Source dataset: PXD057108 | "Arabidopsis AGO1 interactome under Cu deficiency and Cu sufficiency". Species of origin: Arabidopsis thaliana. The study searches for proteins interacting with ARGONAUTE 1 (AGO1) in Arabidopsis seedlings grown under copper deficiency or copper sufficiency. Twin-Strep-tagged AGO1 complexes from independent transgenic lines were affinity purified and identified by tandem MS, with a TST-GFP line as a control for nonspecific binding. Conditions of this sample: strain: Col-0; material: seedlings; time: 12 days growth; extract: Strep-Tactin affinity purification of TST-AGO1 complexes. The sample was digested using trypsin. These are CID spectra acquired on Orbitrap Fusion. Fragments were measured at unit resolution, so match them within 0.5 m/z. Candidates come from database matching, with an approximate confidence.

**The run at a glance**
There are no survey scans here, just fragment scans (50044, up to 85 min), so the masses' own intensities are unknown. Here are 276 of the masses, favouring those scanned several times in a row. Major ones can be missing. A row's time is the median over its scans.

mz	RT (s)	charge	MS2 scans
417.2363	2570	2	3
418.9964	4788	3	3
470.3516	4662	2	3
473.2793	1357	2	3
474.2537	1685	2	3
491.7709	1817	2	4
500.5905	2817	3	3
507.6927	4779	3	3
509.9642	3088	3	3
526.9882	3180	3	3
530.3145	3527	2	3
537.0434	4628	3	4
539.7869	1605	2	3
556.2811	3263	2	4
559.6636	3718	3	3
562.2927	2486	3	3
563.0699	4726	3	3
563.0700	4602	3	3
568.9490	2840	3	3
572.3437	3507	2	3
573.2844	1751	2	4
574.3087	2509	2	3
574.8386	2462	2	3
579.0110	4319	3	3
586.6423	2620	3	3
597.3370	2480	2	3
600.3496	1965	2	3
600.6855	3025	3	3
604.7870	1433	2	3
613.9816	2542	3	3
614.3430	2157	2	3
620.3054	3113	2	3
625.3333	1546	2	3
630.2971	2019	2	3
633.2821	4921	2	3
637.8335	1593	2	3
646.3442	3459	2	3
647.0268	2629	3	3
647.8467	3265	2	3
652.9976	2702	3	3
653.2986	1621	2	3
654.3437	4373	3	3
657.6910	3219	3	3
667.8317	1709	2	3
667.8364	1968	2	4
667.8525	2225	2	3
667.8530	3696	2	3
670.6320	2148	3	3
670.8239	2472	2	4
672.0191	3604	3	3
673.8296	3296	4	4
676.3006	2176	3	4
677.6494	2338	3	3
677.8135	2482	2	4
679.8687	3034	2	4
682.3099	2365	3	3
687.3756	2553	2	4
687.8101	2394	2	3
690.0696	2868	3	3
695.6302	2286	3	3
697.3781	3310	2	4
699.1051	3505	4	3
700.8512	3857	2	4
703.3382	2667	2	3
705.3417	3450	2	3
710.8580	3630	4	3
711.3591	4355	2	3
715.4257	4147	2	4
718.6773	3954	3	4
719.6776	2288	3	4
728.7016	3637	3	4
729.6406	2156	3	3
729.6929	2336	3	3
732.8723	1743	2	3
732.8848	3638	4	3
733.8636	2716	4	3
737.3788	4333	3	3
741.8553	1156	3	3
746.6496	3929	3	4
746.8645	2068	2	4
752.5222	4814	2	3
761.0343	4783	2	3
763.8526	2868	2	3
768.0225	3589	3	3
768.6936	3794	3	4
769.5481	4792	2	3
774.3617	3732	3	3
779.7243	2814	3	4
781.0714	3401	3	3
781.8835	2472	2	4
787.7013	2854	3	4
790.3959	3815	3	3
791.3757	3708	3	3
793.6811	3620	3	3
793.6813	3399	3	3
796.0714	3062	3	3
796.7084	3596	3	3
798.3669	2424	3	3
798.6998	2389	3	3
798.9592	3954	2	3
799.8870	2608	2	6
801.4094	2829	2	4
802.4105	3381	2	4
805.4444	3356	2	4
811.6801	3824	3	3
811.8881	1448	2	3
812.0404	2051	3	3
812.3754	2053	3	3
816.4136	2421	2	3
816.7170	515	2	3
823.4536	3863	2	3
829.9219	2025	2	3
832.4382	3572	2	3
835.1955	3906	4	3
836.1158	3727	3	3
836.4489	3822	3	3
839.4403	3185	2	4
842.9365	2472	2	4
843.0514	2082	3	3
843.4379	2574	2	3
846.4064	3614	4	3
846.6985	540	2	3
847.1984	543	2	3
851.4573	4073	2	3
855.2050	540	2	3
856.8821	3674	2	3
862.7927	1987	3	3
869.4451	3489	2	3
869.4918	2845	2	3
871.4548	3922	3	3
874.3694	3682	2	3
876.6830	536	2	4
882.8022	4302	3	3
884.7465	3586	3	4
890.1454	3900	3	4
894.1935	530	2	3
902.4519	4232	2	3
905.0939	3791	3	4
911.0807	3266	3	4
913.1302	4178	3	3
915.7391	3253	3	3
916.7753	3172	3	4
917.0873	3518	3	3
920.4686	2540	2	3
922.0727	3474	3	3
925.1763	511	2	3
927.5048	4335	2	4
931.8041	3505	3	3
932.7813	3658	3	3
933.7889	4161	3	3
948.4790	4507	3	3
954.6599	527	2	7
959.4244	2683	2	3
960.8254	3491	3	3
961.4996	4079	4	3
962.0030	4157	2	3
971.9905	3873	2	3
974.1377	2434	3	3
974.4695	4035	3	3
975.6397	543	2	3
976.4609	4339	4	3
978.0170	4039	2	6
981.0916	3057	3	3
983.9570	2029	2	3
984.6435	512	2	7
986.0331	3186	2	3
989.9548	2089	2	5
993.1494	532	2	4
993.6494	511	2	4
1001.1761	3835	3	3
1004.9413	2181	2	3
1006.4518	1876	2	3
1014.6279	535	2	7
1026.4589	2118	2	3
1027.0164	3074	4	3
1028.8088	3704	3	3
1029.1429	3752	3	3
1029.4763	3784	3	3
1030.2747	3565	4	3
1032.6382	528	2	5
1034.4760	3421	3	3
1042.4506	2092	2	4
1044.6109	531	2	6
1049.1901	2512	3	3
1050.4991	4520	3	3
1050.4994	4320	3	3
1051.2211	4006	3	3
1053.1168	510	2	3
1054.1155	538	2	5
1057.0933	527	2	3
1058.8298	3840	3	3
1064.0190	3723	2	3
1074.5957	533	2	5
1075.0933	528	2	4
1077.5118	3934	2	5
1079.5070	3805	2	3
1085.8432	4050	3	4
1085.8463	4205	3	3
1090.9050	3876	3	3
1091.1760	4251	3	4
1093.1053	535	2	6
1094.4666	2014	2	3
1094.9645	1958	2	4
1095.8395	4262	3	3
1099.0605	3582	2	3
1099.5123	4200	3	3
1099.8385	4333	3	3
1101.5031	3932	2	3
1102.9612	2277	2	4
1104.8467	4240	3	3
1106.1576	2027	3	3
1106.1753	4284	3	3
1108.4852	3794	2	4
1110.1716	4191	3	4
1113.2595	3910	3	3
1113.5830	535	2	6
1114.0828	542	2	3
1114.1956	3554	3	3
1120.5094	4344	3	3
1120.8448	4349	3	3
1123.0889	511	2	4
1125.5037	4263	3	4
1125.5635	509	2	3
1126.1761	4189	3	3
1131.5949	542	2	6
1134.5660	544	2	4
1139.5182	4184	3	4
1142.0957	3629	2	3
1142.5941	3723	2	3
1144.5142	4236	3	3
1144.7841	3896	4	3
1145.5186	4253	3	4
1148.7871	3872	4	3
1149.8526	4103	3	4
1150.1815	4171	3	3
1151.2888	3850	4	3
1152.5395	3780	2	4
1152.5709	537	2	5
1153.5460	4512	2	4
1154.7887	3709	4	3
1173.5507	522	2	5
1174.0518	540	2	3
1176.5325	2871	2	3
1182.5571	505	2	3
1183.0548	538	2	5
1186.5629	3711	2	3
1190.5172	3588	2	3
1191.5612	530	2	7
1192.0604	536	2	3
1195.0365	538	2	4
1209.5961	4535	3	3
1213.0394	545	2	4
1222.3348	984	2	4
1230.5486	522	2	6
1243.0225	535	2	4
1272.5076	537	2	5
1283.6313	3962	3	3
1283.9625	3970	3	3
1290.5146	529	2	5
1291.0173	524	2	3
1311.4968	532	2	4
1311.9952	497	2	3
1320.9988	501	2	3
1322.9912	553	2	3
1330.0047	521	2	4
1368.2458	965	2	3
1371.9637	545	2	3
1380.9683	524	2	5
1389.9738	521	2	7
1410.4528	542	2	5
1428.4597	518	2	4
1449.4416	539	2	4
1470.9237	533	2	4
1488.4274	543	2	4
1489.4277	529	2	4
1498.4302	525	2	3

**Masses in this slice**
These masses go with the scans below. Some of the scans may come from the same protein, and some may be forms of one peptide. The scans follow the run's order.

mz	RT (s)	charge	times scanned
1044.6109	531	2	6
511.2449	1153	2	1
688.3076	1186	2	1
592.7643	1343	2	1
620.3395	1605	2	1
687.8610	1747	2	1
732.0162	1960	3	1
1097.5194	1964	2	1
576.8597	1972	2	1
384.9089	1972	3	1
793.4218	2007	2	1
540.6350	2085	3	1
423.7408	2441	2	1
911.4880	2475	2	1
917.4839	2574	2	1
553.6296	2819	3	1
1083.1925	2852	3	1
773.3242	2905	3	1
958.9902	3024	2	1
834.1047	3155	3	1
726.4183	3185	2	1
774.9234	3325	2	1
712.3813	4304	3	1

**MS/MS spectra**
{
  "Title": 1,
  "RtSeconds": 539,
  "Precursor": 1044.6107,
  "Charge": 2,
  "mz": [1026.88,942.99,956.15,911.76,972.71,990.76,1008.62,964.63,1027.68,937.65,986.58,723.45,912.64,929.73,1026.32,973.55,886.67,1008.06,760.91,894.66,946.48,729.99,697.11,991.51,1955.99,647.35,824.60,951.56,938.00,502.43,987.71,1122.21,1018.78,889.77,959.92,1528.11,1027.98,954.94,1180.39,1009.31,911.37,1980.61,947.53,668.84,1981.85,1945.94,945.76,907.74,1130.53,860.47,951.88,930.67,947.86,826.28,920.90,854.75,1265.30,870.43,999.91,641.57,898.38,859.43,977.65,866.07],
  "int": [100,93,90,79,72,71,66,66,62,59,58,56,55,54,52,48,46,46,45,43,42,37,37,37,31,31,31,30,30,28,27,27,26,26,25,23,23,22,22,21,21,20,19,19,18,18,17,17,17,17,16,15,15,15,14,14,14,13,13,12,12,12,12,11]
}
What each peak is: no ion series assigned
Possible sequences: not identified

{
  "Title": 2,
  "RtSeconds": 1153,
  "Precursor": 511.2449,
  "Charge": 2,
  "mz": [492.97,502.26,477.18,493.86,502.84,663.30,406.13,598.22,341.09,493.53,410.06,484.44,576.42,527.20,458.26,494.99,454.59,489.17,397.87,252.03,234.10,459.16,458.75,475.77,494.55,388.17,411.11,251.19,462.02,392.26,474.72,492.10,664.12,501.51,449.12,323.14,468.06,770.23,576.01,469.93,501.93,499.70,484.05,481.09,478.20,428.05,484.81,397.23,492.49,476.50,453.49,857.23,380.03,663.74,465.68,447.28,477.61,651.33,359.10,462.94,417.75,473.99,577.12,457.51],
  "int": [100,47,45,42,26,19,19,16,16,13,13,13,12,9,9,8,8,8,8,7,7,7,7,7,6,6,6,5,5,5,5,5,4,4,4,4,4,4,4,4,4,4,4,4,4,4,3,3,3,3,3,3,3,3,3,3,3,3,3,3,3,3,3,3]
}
What each peak is: 234.10 (y2) | 406.13 (y4) | 477.18 (y5) | 576.42 (y6) | 663.30 (y7) | 359.10 (b4) | 388.17 (y4-H2O) | 341.09 (b4-H2O) | 428.05 (b5-H2O) | 527.20 (b6-H2O) | 598.22 (b7-H2O) | 770.23 (b9-H2O) | 857.23 (b10-H2O) | 502.26 (p-H2O++)
Possible sequences: {"EAGTSVAGDSK": "99%"}
From: Polyglutamine-binding protein 1 (At2g41020, Q67ZZ1)

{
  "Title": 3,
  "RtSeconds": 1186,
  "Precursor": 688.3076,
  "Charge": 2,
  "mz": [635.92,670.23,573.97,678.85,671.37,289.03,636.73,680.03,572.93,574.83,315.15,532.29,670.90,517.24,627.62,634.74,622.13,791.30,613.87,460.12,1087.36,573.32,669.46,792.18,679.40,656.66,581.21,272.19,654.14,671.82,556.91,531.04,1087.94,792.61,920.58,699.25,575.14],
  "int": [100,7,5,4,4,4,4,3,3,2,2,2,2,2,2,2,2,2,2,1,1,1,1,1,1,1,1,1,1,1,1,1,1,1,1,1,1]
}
What each peak is: 670.90 (y5) | 573.97 (b5) | 574.83 (b5 isotope)
Possible sequences: {"MISELMSMYDR": "55%", "anything else": "45%"}
From: Protein ETHYLENE INSENSITIVE 3 (EIN3, O24606), if the peptide is right

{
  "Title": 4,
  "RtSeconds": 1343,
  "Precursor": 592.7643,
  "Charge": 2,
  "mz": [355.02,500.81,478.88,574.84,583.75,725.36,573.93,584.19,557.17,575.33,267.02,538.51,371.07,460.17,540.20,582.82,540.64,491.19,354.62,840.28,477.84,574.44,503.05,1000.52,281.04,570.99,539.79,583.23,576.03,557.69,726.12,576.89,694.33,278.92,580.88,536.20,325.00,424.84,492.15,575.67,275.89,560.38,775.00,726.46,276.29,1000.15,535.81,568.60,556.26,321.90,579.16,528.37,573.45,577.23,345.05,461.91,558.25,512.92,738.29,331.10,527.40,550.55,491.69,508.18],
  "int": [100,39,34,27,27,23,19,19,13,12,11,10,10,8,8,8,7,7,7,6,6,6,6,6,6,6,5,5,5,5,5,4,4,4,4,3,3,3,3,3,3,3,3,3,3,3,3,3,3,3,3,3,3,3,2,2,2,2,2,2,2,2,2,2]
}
What each peak is: 331.10 (y3) | 491.19 (y4) | 725.36 (y6) | 840.28 (y7) | 500.81 (y8++) | 345.05 (b3) | 460.17 (b4) | 557.17 (b5) | 694.33 (b6) | 583.75 (p-H2O++)
Possible sequences: {"ALC(cam)DPHC(cam)SPK": "99%"}
From: Probable beta-1,3-galactosyltransferase 12 (B3GALT12, Q66GS2)

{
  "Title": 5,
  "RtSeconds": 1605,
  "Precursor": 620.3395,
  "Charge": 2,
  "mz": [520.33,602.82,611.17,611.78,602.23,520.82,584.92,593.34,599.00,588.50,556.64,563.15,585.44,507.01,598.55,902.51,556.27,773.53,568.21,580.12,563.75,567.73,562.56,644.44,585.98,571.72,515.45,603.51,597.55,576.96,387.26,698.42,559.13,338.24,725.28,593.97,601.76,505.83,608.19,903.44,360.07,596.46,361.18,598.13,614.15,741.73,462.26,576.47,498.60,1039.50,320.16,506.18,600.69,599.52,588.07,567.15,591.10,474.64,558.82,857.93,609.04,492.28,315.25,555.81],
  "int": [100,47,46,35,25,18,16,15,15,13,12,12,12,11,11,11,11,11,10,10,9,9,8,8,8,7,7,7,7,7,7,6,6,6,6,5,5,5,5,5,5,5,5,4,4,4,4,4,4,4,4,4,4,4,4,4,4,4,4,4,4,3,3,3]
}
What each peak is: 387.26 (y3) | 515.45 (y4) | 644.44 (y5) | 773.53 (y6) | 902.51 (y7) | 1039.50 (y8) | 520.33 (y8++) | 338.24 (b3) | 596.46 (b5) | 725.28 (b6) | 320.16 (b3-H2O) | 611.17 (p-H2O++) | 903.44 (y7 isotope)
Possible sequences: {"SLHEEEKLVR": "99%"}
From: Eukaryotic translation initiation factor 3 subunit B (TIF3B1, Q9C5Z1)

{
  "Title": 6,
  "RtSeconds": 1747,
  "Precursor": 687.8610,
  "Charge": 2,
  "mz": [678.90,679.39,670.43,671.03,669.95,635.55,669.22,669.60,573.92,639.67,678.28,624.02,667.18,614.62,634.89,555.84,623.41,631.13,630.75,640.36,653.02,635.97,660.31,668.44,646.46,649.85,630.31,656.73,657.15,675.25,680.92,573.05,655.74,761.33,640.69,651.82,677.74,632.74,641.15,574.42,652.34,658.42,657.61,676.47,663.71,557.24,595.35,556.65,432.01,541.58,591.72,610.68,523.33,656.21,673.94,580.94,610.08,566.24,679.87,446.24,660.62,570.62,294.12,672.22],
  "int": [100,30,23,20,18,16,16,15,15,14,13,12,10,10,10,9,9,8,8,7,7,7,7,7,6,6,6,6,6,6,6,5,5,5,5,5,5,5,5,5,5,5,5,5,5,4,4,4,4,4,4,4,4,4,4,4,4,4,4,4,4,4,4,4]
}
What each peak is: 646.46 (y5) | 761.33 (y6) | 623.41 (y10++) | 678.90 (p-H2O++)
Possible sequences: {"ENIEKDIEKEK": "90%"}
From: Cell division control protein 48 homolog A (CDC48A, P54609)

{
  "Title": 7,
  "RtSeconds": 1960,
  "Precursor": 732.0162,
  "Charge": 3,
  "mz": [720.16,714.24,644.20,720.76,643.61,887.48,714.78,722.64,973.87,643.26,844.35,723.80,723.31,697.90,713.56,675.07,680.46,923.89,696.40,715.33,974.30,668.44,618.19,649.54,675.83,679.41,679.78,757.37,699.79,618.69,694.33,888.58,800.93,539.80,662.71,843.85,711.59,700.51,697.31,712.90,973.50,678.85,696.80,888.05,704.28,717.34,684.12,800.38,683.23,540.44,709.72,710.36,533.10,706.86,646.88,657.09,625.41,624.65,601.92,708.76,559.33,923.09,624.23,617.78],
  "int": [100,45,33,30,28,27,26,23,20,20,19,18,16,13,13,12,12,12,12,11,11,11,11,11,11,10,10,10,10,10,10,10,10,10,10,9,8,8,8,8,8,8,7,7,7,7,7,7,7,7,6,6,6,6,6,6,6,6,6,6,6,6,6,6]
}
What each peak is: 713.56 (y13++) | 800.38 (y15++) | 843.85 (y16++) | 887.48 (y17++) | 923.09 (y18++) | 973.50 (y19++)
Possible sequences: {"FTTASSSSPASPSYYNKPSSK": "90%"}
From: Probable beta-1,3-galactosyltransferase 12 (B3GALT12, Q66GS2)

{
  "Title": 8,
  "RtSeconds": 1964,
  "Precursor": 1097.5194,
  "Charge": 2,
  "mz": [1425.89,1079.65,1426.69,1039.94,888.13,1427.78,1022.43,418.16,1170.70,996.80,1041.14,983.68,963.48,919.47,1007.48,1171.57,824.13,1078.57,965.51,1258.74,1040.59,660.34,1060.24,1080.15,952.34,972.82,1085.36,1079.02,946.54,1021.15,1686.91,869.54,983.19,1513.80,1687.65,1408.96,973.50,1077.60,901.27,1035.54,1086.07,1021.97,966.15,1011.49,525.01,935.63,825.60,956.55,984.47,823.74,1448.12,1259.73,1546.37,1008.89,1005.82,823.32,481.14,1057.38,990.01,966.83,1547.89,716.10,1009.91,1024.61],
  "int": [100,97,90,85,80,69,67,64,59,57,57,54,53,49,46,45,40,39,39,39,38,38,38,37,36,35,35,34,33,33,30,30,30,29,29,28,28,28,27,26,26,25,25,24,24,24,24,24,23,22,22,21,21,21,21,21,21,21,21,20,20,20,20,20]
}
What each peak is: 418.16 (y4) | 660.34 (y6) | 823.32 (y7) | 1170.70 (y10) | 1425.89 (y13) | 1686.91 (y16) | 973.50 (y19++) | 919.47 (b10-H2O) | 1024.61 (b11 or b20++) | 1171.57 (y10 isotope)
Possible sequences: {"FTTASSSSPASPSYYNKPSSK": "90%"}
From: Probable beta-1,3-galactosyltransferase 12 (B3GALT12, Q66GS2)

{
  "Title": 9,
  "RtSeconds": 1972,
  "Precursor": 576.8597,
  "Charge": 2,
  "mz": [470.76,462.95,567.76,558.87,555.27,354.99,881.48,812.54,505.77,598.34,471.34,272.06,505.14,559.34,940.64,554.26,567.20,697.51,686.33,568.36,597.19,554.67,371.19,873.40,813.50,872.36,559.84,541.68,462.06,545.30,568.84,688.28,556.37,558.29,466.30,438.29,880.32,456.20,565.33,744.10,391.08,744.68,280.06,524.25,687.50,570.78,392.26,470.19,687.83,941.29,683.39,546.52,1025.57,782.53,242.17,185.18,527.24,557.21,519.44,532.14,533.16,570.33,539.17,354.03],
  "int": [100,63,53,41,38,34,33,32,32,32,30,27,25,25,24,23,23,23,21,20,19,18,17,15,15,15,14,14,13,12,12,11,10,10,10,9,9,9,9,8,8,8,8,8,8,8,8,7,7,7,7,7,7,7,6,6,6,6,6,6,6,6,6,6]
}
What each peak is: 272.06 (y2) | 371.19 (y3) | 470.19 (y4) | 598.34 (y5) | 697.51 (y6) | 812.54 (y7) | 940.64 (y8) | 470.76 (y8++) | 456.20 (b4) | 555.27 (b5) | 683.39 (b6) | 782.53 (b7) | 881.48 (b8) | 438.29 (b4-H2O) | 185.18 (a2) | 567.76 (p-H2O++) | 556.37 (b5 isotope) | 813.50 (y7 isotope)
Possible sequences: {"VIKDVQVVPR": "99%"}
From: F14L17.11 protein (F14L17.11, Q9M9S8)

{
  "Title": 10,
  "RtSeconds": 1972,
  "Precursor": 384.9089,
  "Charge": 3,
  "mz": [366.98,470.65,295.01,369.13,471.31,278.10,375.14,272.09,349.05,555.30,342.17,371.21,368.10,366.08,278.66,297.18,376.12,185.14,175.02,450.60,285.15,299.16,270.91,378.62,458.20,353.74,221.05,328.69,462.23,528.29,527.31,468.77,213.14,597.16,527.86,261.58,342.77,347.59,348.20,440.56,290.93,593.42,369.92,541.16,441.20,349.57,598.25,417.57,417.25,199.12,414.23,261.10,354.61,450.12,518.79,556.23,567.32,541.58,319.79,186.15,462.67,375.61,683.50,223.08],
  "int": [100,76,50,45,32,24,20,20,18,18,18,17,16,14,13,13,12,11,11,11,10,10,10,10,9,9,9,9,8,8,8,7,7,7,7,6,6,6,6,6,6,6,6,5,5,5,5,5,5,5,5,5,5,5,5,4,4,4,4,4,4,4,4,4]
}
Same neutral mass as scan 9, in a different charge state and at about the same time. Recurring here: that scan's b5, b6, y2, y3 and y8++.
What each peak is: 175.02 (y1) | 272.09 (y2) | 371.21 (y3) | 349.05 (y6++) | 470.65 (y8++) | 527.31 (y9++) | 213.14 (b2) | 555.30 (b5) | 278.10 (b5++) | 683.50 (b6) | 342.17 (b6++) | 441.20 (b8++) | 185.14 (a2) | 556.23 (b5 isotope)
Possible sequences: {"VIKDVQVVPR": "99%"}
From: F14L17.11 protein (F14L17.11, Q9M9S8)

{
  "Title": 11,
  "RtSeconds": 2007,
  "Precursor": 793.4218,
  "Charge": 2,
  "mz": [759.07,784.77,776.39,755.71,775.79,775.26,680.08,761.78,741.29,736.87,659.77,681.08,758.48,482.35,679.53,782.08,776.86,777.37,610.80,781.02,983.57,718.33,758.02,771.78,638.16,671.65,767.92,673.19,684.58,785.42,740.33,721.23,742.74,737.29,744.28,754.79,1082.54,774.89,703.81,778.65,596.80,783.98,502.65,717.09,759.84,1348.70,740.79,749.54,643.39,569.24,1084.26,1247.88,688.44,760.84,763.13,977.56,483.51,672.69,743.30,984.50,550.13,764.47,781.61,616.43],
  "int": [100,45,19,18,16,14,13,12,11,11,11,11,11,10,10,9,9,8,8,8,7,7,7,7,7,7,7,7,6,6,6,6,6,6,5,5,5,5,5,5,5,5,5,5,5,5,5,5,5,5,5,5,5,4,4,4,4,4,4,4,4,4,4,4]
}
What each peak is: 482.35 (y4) | 983.57 (y8) | 1082.54 (y9) | 736.87 (y12++) | 784.77 (p-H2O++) | 483.51 (y4 isotope) | 984.50 (y8 isotope)
Possible sequences: {"IINYVEDEKHGIR": "90%"}
From: Protein TIC 100 (TIC100, Q8LPR8)

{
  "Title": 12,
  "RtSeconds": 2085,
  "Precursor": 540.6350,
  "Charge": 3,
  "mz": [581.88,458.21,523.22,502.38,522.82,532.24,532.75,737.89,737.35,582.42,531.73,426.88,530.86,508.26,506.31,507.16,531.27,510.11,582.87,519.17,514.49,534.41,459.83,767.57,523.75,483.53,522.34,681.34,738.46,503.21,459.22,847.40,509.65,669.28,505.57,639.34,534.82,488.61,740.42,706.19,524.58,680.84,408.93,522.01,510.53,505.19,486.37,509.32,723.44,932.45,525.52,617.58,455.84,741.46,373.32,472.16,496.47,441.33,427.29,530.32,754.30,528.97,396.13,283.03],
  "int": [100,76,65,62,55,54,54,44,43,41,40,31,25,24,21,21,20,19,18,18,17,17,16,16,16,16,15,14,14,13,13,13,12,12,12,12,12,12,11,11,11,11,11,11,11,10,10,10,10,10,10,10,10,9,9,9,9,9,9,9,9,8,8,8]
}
What each peak is: 373.32 (y3) | 767.57 (y6) | 581.88 (y10++) | 502.38 (y13+++) | 458.21 (b4) | 669.28 (b6) | 740.42 (b7) | 427.29 (b8++) | 680.84 (b12++) | 737.89 (b13++) | 639.34 (y5 or y11++) | 534.82 (p-H2O+++) | 459.22 (b4 isotope)
Possible sequences: {"DRADPNALKEHLLK": "99%"}
From: Polyglutamine-binding protein 1 (At2g41020, Q67ZZ1)

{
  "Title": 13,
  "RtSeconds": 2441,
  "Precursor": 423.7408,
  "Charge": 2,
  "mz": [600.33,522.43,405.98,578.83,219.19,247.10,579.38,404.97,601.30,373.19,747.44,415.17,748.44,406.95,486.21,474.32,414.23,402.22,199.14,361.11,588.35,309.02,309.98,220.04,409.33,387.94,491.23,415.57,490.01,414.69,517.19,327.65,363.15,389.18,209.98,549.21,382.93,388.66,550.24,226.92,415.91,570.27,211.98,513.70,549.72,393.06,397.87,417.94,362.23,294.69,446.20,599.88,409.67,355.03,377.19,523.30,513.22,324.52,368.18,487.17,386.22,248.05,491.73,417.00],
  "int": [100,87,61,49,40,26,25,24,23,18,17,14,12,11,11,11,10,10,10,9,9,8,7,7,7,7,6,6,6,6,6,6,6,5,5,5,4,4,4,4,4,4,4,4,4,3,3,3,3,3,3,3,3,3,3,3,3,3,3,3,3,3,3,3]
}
What each peak is: 373.19 (y3) | 486.21 (y4) | 600.33 (y5) | 747.44 (y6) | 247.10 (b2) | 361.11 (b3) | 474.32 (b4) | 219.19 (a2) | 487.17 (y4 isotope) | 601.30 (y5 isotope)
Possible sequences: {"VFNLPEK": "90%"}
From: Polyglutamine-binding protein 1 (At2g41020, Q67ZZ1)

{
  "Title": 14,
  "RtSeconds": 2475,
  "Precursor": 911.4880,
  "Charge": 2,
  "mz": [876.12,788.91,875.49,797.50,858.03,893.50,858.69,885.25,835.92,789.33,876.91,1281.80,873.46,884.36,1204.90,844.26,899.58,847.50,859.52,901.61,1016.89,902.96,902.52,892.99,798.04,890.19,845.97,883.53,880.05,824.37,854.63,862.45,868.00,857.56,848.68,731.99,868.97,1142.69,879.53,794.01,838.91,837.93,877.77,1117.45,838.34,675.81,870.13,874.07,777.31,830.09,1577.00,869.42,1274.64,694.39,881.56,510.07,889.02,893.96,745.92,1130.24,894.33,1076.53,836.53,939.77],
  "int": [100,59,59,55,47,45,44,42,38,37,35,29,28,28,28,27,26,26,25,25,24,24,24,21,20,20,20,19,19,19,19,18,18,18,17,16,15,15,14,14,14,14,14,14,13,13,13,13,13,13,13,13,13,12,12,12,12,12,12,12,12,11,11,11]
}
What each peak is: 883.53 (y7) | 1281.80 (y11) | 1076.53 (b10) | 788.91 (b14++)
Possible sequences: {"VRLGDVISVHQC(cam)PDVK": "90%"}
From: Cell division control protein 48 homolog A (CDC48A, P54609) (or a close relative)

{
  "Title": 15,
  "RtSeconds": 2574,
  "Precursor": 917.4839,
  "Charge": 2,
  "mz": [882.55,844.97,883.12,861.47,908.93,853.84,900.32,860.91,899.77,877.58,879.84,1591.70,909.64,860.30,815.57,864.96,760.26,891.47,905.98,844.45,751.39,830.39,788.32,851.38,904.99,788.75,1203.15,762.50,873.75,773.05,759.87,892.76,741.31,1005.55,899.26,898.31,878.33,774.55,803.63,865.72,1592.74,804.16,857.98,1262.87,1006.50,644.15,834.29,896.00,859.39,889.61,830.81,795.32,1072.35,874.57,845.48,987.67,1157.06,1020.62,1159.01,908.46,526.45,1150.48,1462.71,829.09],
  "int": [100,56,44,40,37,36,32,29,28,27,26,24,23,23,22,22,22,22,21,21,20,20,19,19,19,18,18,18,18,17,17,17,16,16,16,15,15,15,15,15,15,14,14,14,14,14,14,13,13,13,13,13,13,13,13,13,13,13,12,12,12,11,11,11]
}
What each peak is: 762.50 (y6) | 877.58 (y7) | 1005.55 (y8) | 644.15 (b6) | 1072.35 (b10) | 908.93 (p-H2O++)
Possible sequences: {"GEEQEAGKKDFIEILK": "90%"}
From: Glutathione S-transferase U19 (GSTU19, Q9ZRW8)

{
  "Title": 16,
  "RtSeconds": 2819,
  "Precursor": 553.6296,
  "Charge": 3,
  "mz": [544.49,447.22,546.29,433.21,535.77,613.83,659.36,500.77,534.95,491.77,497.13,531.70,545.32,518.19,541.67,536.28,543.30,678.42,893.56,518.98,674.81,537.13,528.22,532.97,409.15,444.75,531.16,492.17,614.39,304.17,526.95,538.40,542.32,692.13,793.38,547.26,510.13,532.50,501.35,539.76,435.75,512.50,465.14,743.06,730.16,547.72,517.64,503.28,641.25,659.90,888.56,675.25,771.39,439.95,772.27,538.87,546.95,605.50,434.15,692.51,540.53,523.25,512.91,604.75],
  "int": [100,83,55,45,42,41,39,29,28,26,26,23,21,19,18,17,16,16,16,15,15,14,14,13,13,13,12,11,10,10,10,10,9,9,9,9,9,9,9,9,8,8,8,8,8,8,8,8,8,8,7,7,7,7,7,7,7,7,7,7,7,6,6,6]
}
What each peak is: 304.17 (y2) | 433.21 (y3) | 546.29 (y4) | 659.36 (y5) | 888.56 (y8) | 444.75 (y8++) | 501.35 (b5) | 771.39 (b8) | 465.14 (b10++) | 500.77 (b11++) | 613.83 (b13++) | 678.42 (b14++) | 743.06 (b15++) | 528.22 (y4-H2O) | 547.72 (p-H2O+++) | 434.15 (y3 isotope)
Possible sequences: {"GKIDSNGVASALLEER": "99%"}
From: Mitochondrial import receptor subunit TOM40-1 (TOM40-1, Q9LHE5)

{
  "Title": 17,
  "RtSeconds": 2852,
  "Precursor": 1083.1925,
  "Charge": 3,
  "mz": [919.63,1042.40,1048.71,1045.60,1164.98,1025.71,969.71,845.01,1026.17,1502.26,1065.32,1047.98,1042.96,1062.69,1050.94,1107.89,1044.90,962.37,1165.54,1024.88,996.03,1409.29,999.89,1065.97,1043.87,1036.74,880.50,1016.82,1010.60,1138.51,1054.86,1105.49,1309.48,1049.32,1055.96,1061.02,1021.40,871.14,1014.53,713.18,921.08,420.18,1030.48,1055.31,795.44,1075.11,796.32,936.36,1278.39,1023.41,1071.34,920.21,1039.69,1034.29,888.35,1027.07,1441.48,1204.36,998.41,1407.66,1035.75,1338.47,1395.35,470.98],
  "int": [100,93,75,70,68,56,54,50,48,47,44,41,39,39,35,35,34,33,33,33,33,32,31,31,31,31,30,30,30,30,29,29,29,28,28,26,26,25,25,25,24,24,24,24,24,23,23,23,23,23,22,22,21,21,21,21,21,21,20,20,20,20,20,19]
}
What each peak is: 919.63 (y8) | 1105.49 (y10) | 1138.51 (y20++) | 1395.35 (y24++) | 1071.34 (b18++) | 1164.98 (b20++) | 998.41 (b17-H2O++) | 1034.29 (y9 or b27+++)
Possible sequences: {"SIKEDHYVSDEGEVVYYKADPNLYGEVK picked at isotope +1": "65%", "anything else": "35%"}
From: sn-2 acyl-lipid omega-3 desaturase (ferredoxin), chloroplastic (FAD7, P46310), if the peptide is right

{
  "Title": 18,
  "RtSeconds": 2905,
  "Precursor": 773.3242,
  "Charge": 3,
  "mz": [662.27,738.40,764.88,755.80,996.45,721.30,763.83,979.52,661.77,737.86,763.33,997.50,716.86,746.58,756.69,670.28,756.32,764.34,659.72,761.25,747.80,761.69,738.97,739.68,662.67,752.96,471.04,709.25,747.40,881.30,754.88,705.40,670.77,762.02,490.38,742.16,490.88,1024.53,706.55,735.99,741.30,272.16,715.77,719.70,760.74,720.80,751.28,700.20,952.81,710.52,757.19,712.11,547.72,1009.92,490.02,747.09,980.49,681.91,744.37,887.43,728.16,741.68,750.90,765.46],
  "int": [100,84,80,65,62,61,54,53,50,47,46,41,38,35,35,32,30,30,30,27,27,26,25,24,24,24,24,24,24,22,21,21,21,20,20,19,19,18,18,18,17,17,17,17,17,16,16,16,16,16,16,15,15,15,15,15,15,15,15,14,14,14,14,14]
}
What each peak is: 272.16 (y2) | 979.52 (y9) | 662.27 (y12++) | 719.70 (y13++) | 881.30 (b8) | 996.45 (b9) | 670.28 (b12++) | 887.43 (b16++) | 547.72 (y10++ or b10++) | 980.49 (y9 isotope) | 997.50 (b9 isotope)
Possible sequences: {"AHAEDDELDPMDPSSYSDAPR": "90%"}
From: Polyglutamine-binding protein 1 (At2g41020, Q67ZZ1)

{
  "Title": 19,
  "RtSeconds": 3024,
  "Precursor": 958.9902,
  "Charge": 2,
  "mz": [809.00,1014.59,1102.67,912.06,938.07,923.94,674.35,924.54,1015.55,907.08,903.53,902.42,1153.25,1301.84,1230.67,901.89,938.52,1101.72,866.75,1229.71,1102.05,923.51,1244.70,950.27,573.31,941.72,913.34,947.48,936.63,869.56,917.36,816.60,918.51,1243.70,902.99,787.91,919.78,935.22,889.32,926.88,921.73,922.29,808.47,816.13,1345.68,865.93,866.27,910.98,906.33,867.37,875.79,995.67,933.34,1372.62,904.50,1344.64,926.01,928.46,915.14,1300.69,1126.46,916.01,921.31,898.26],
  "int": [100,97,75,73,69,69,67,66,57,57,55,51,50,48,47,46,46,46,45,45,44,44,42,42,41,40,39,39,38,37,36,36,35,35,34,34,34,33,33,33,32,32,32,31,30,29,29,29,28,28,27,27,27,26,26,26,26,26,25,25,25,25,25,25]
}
What each peak is: 573.31 (y5) | 674.35 (y6) | 917.36 (y9) | 1014.59 (y10) | 1101.72 (y11) | 1229.71 (y12) | 1300.69 (y13) | 808.47 (y16++) | 865.93 (y17++) | 816.60 (b8) | 903.53 (b9) | 1243.70 (b13) | 1344.64 (b14) | 1126.46 (b12-H2O) | 950.27 (p-H2O++) | 904.50 (b9 isotope) | 1015.55 (y10 isotope)
Possible sequences: {"SVDPFAAQSPSGVTPTTVR": "99%"}
From: K+-H+ exchange-like protein (AXX17_At1g48190, A0A178WHB2)

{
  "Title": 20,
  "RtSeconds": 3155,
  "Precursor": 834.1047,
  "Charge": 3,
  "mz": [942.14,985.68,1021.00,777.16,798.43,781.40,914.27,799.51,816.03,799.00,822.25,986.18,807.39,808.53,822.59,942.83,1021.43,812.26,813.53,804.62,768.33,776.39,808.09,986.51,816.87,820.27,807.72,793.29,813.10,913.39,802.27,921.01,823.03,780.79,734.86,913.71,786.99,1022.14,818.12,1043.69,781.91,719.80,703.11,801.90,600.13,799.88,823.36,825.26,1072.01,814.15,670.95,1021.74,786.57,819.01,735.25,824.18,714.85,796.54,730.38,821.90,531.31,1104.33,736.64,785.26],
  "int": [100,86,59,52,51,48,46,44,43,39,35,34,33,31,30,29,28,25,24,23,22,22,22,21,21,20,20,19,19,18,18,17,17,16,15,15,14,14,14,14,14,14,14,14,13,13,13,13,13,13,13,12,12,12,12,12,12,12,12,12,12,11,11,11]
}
What each peak is: 796.54 (y8) | 670.95 (y12++) | 734.86 (y13++) | 913.71 (y16++) | 942.14 (y17++) | 985.68 (y18++) | 1021.00 (y19++) | 531.31 (b6)
Possible sequences: {"AADTTASGPLFQQRPYPSPGAVLR": "90%"}
From: Polyglutamine-binding protein 1 (At2g41020, Q67ZZ1)

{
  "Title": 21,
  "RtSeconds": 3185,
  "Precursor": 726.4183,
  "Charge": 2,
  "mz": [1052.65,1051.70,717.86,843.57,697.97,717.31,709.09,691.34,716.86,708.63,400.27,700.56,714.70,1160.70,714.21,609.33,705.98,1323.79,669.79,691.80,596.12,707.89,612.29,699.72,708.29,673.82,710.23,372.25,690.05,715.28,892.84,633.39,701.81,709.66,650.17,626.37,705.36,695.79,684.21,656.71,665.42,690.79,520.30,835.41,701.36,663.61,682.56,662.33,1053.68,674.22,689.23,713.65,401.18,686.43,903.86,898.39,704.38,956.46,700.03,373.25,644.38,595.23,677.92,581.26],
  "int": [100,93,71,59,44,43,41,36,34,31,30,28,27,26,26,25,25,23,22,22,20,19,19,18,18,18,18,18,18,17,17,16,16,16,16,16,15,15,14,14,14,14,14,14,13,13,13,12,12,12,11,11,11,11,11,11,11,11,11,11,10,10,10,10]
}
What each peak is: 520.30 (y6) | 633.39 (y7) | 843.57 (y9) | 1160.70 (y12) | 1323.79 (y13) | 609.33 (b5) | 717.86 (p-H2O++)
Possible sequences: {"KYGFLPLIGGGTTK": "99%"}
From: NADH dehydrogenase [ubiquinone] 1 alpha subcomplex subunit 9, mitochondrial (At2g20360, Q9SK66)

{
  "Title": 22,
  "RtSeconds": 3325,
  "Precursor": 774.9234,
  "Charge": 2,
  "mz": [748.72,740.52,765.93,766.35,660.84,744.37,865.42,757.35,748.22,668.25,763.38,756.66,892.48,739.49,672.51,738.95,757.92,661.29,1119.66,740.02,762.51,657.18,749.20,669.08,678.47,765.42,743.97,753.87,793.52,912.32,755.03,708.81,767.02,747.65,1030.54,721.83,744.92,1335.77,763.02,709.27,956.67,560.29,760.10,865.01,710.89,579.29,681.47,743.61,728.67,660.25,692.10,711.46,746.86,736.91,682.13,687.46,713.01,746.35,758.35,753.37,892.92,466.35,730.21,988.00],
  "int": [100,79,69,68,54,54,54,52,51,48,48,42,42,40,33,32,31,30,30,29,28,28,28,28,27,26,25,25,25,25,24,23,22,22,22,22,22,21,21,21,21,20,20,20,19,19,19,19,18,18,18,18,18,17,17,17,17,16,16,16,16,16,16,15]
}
What each peak is: 466.35 (y3) | 579.29 (y4) | 678.47 (y5) | 793.52 (y6) | 892.48 (y7) | 1119.66 (y9) | 560.29 (y9++) | 1335.77 (y11) | 668.25 (y11++) | 657.18 (b6) | 765.93 (p-H2O++)
Possible sequences: {"NVTDNIVDVIYKR": "99%"}
From: Pyrophosphate--fructose 6-phosphate 1-phosphotransferase subunit beta 2 (PFP-BETA2, F4JGR5)

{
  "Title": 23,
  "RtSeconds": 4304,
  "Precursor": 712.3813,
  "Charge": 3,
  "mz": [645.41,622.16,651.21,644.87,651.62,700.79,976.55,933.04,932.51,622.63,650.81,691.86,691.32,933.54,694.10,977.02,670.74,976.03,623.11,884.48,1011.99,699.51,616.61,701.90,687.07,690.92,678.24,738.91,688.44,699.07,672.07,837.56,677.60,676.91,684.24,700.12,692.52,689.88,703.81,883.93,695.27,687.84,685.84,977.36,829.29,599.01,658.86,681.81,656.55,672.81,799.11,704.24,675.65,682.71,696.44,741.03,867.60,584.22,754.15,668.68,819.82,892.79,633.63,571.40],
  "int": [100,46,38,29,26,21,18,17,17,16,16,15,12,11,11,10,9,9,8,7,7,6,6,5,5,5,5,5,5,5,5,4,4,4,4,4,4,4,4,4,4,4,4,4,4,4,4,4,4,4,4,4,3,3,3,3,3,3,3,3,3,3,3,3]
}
What each peak is: no ion series assigned
Possible sequences: none found

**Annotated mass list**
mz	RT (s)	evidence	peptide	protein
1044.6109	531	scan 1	unlabelled	-
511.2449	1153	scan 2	EAGTSVAGDSK	Polyglutamine-binding protein 1 (Q67ZZ1)
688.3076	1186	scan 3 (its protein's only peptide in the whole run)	MISELMSMYDR (uncertain)	EIN3, if the peptide is right (rests on one peptide)
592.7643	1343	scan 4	ALC(cam)DPHC(cam)SPK	B3GALT12
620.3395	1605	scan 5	SLHEEEKLVR	TIF3B1
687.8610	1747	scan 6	ENIEKDIEKEK	CDC48A
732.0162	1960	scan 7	FTTASSSSPASPSYYNKPSSK	B3GALT12
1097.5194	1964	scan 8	FTTASSSSPASPSYYNKPSSK	B3GALT12
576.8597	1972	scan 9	VIKDVQVVPR	F14L17.11
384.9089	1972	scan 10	VIKDVQVVPR	F14L17.11
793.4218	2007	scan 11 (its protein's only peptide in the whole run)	IINYVEDEKHGIR	TIC100 (rests on one peptide)
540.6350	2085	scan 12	DRADPNALKEHLLK	Polyglutamine-binding protein 1 (Q67ZZ1)
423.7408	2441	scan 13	VFNLPEK	Polyglutamine-binding protein 1 (Q67ZZ1)
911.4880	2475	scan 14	VRLGDVISVHQC(cam)PDVK	CDC48A (or a close relative)
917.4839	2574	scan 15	GEEQEAGKKDFIEILK	GSTU19
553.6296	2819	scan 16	GKIDSNGVASALLEER	TOM40-1
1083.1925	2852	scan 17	SIKEDHYVSDEGEVVYYKADPNLYGEVK picked at isotope +1 (uncertain)	FAD7, if the peptide is right
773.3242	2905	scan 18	AHAEDDELDPMDPSSYSDAPR	Polyglutamine-binding protein 1 (Q67ZZ1)
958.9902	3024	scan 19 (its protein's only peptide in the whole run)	SVDPFAAQSPSGVTPTTVR	K+-H+ exchange-like protein (A0A178WHB2) (rests on one peptide)
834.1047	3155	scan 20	AADTTASGPLFQQRPYPSPGAVLR	Polyglutamine-binding protein 1 (Q67ZZ1)
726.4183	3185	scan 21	KYGFLPLIGGGTTK	At2g20360
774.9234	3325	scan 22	NVTDNIVDVIYKR	PFP-BETA2
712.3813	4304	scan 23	unlabelled	-

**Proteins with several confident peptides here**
- Scans 2, 12, 13, 18 and 20: 5 peptides of Polyglutamine-binding protein 1 (At2g41020, Q67ZZ1). These scans cover residues 57-67, 75-88, 326-332, 372-392 and 406-429 of its 463 residues.
- Scans 4, 7 and 8: 2 peptides of Probable beta-1,3-galactosyltransferase 12 (B3GALT12, Q66GS2). These scans cover residues 8-28 and 320-329 of its 371 residues.
- Scans 6 and 14: 2 peptides of Cell division control protein 48 homolog A (CDC48A, P54609). These scans cover residues 98-113 and 705-715 of its 809 residues. 1 of the peptides could also come from a close relative.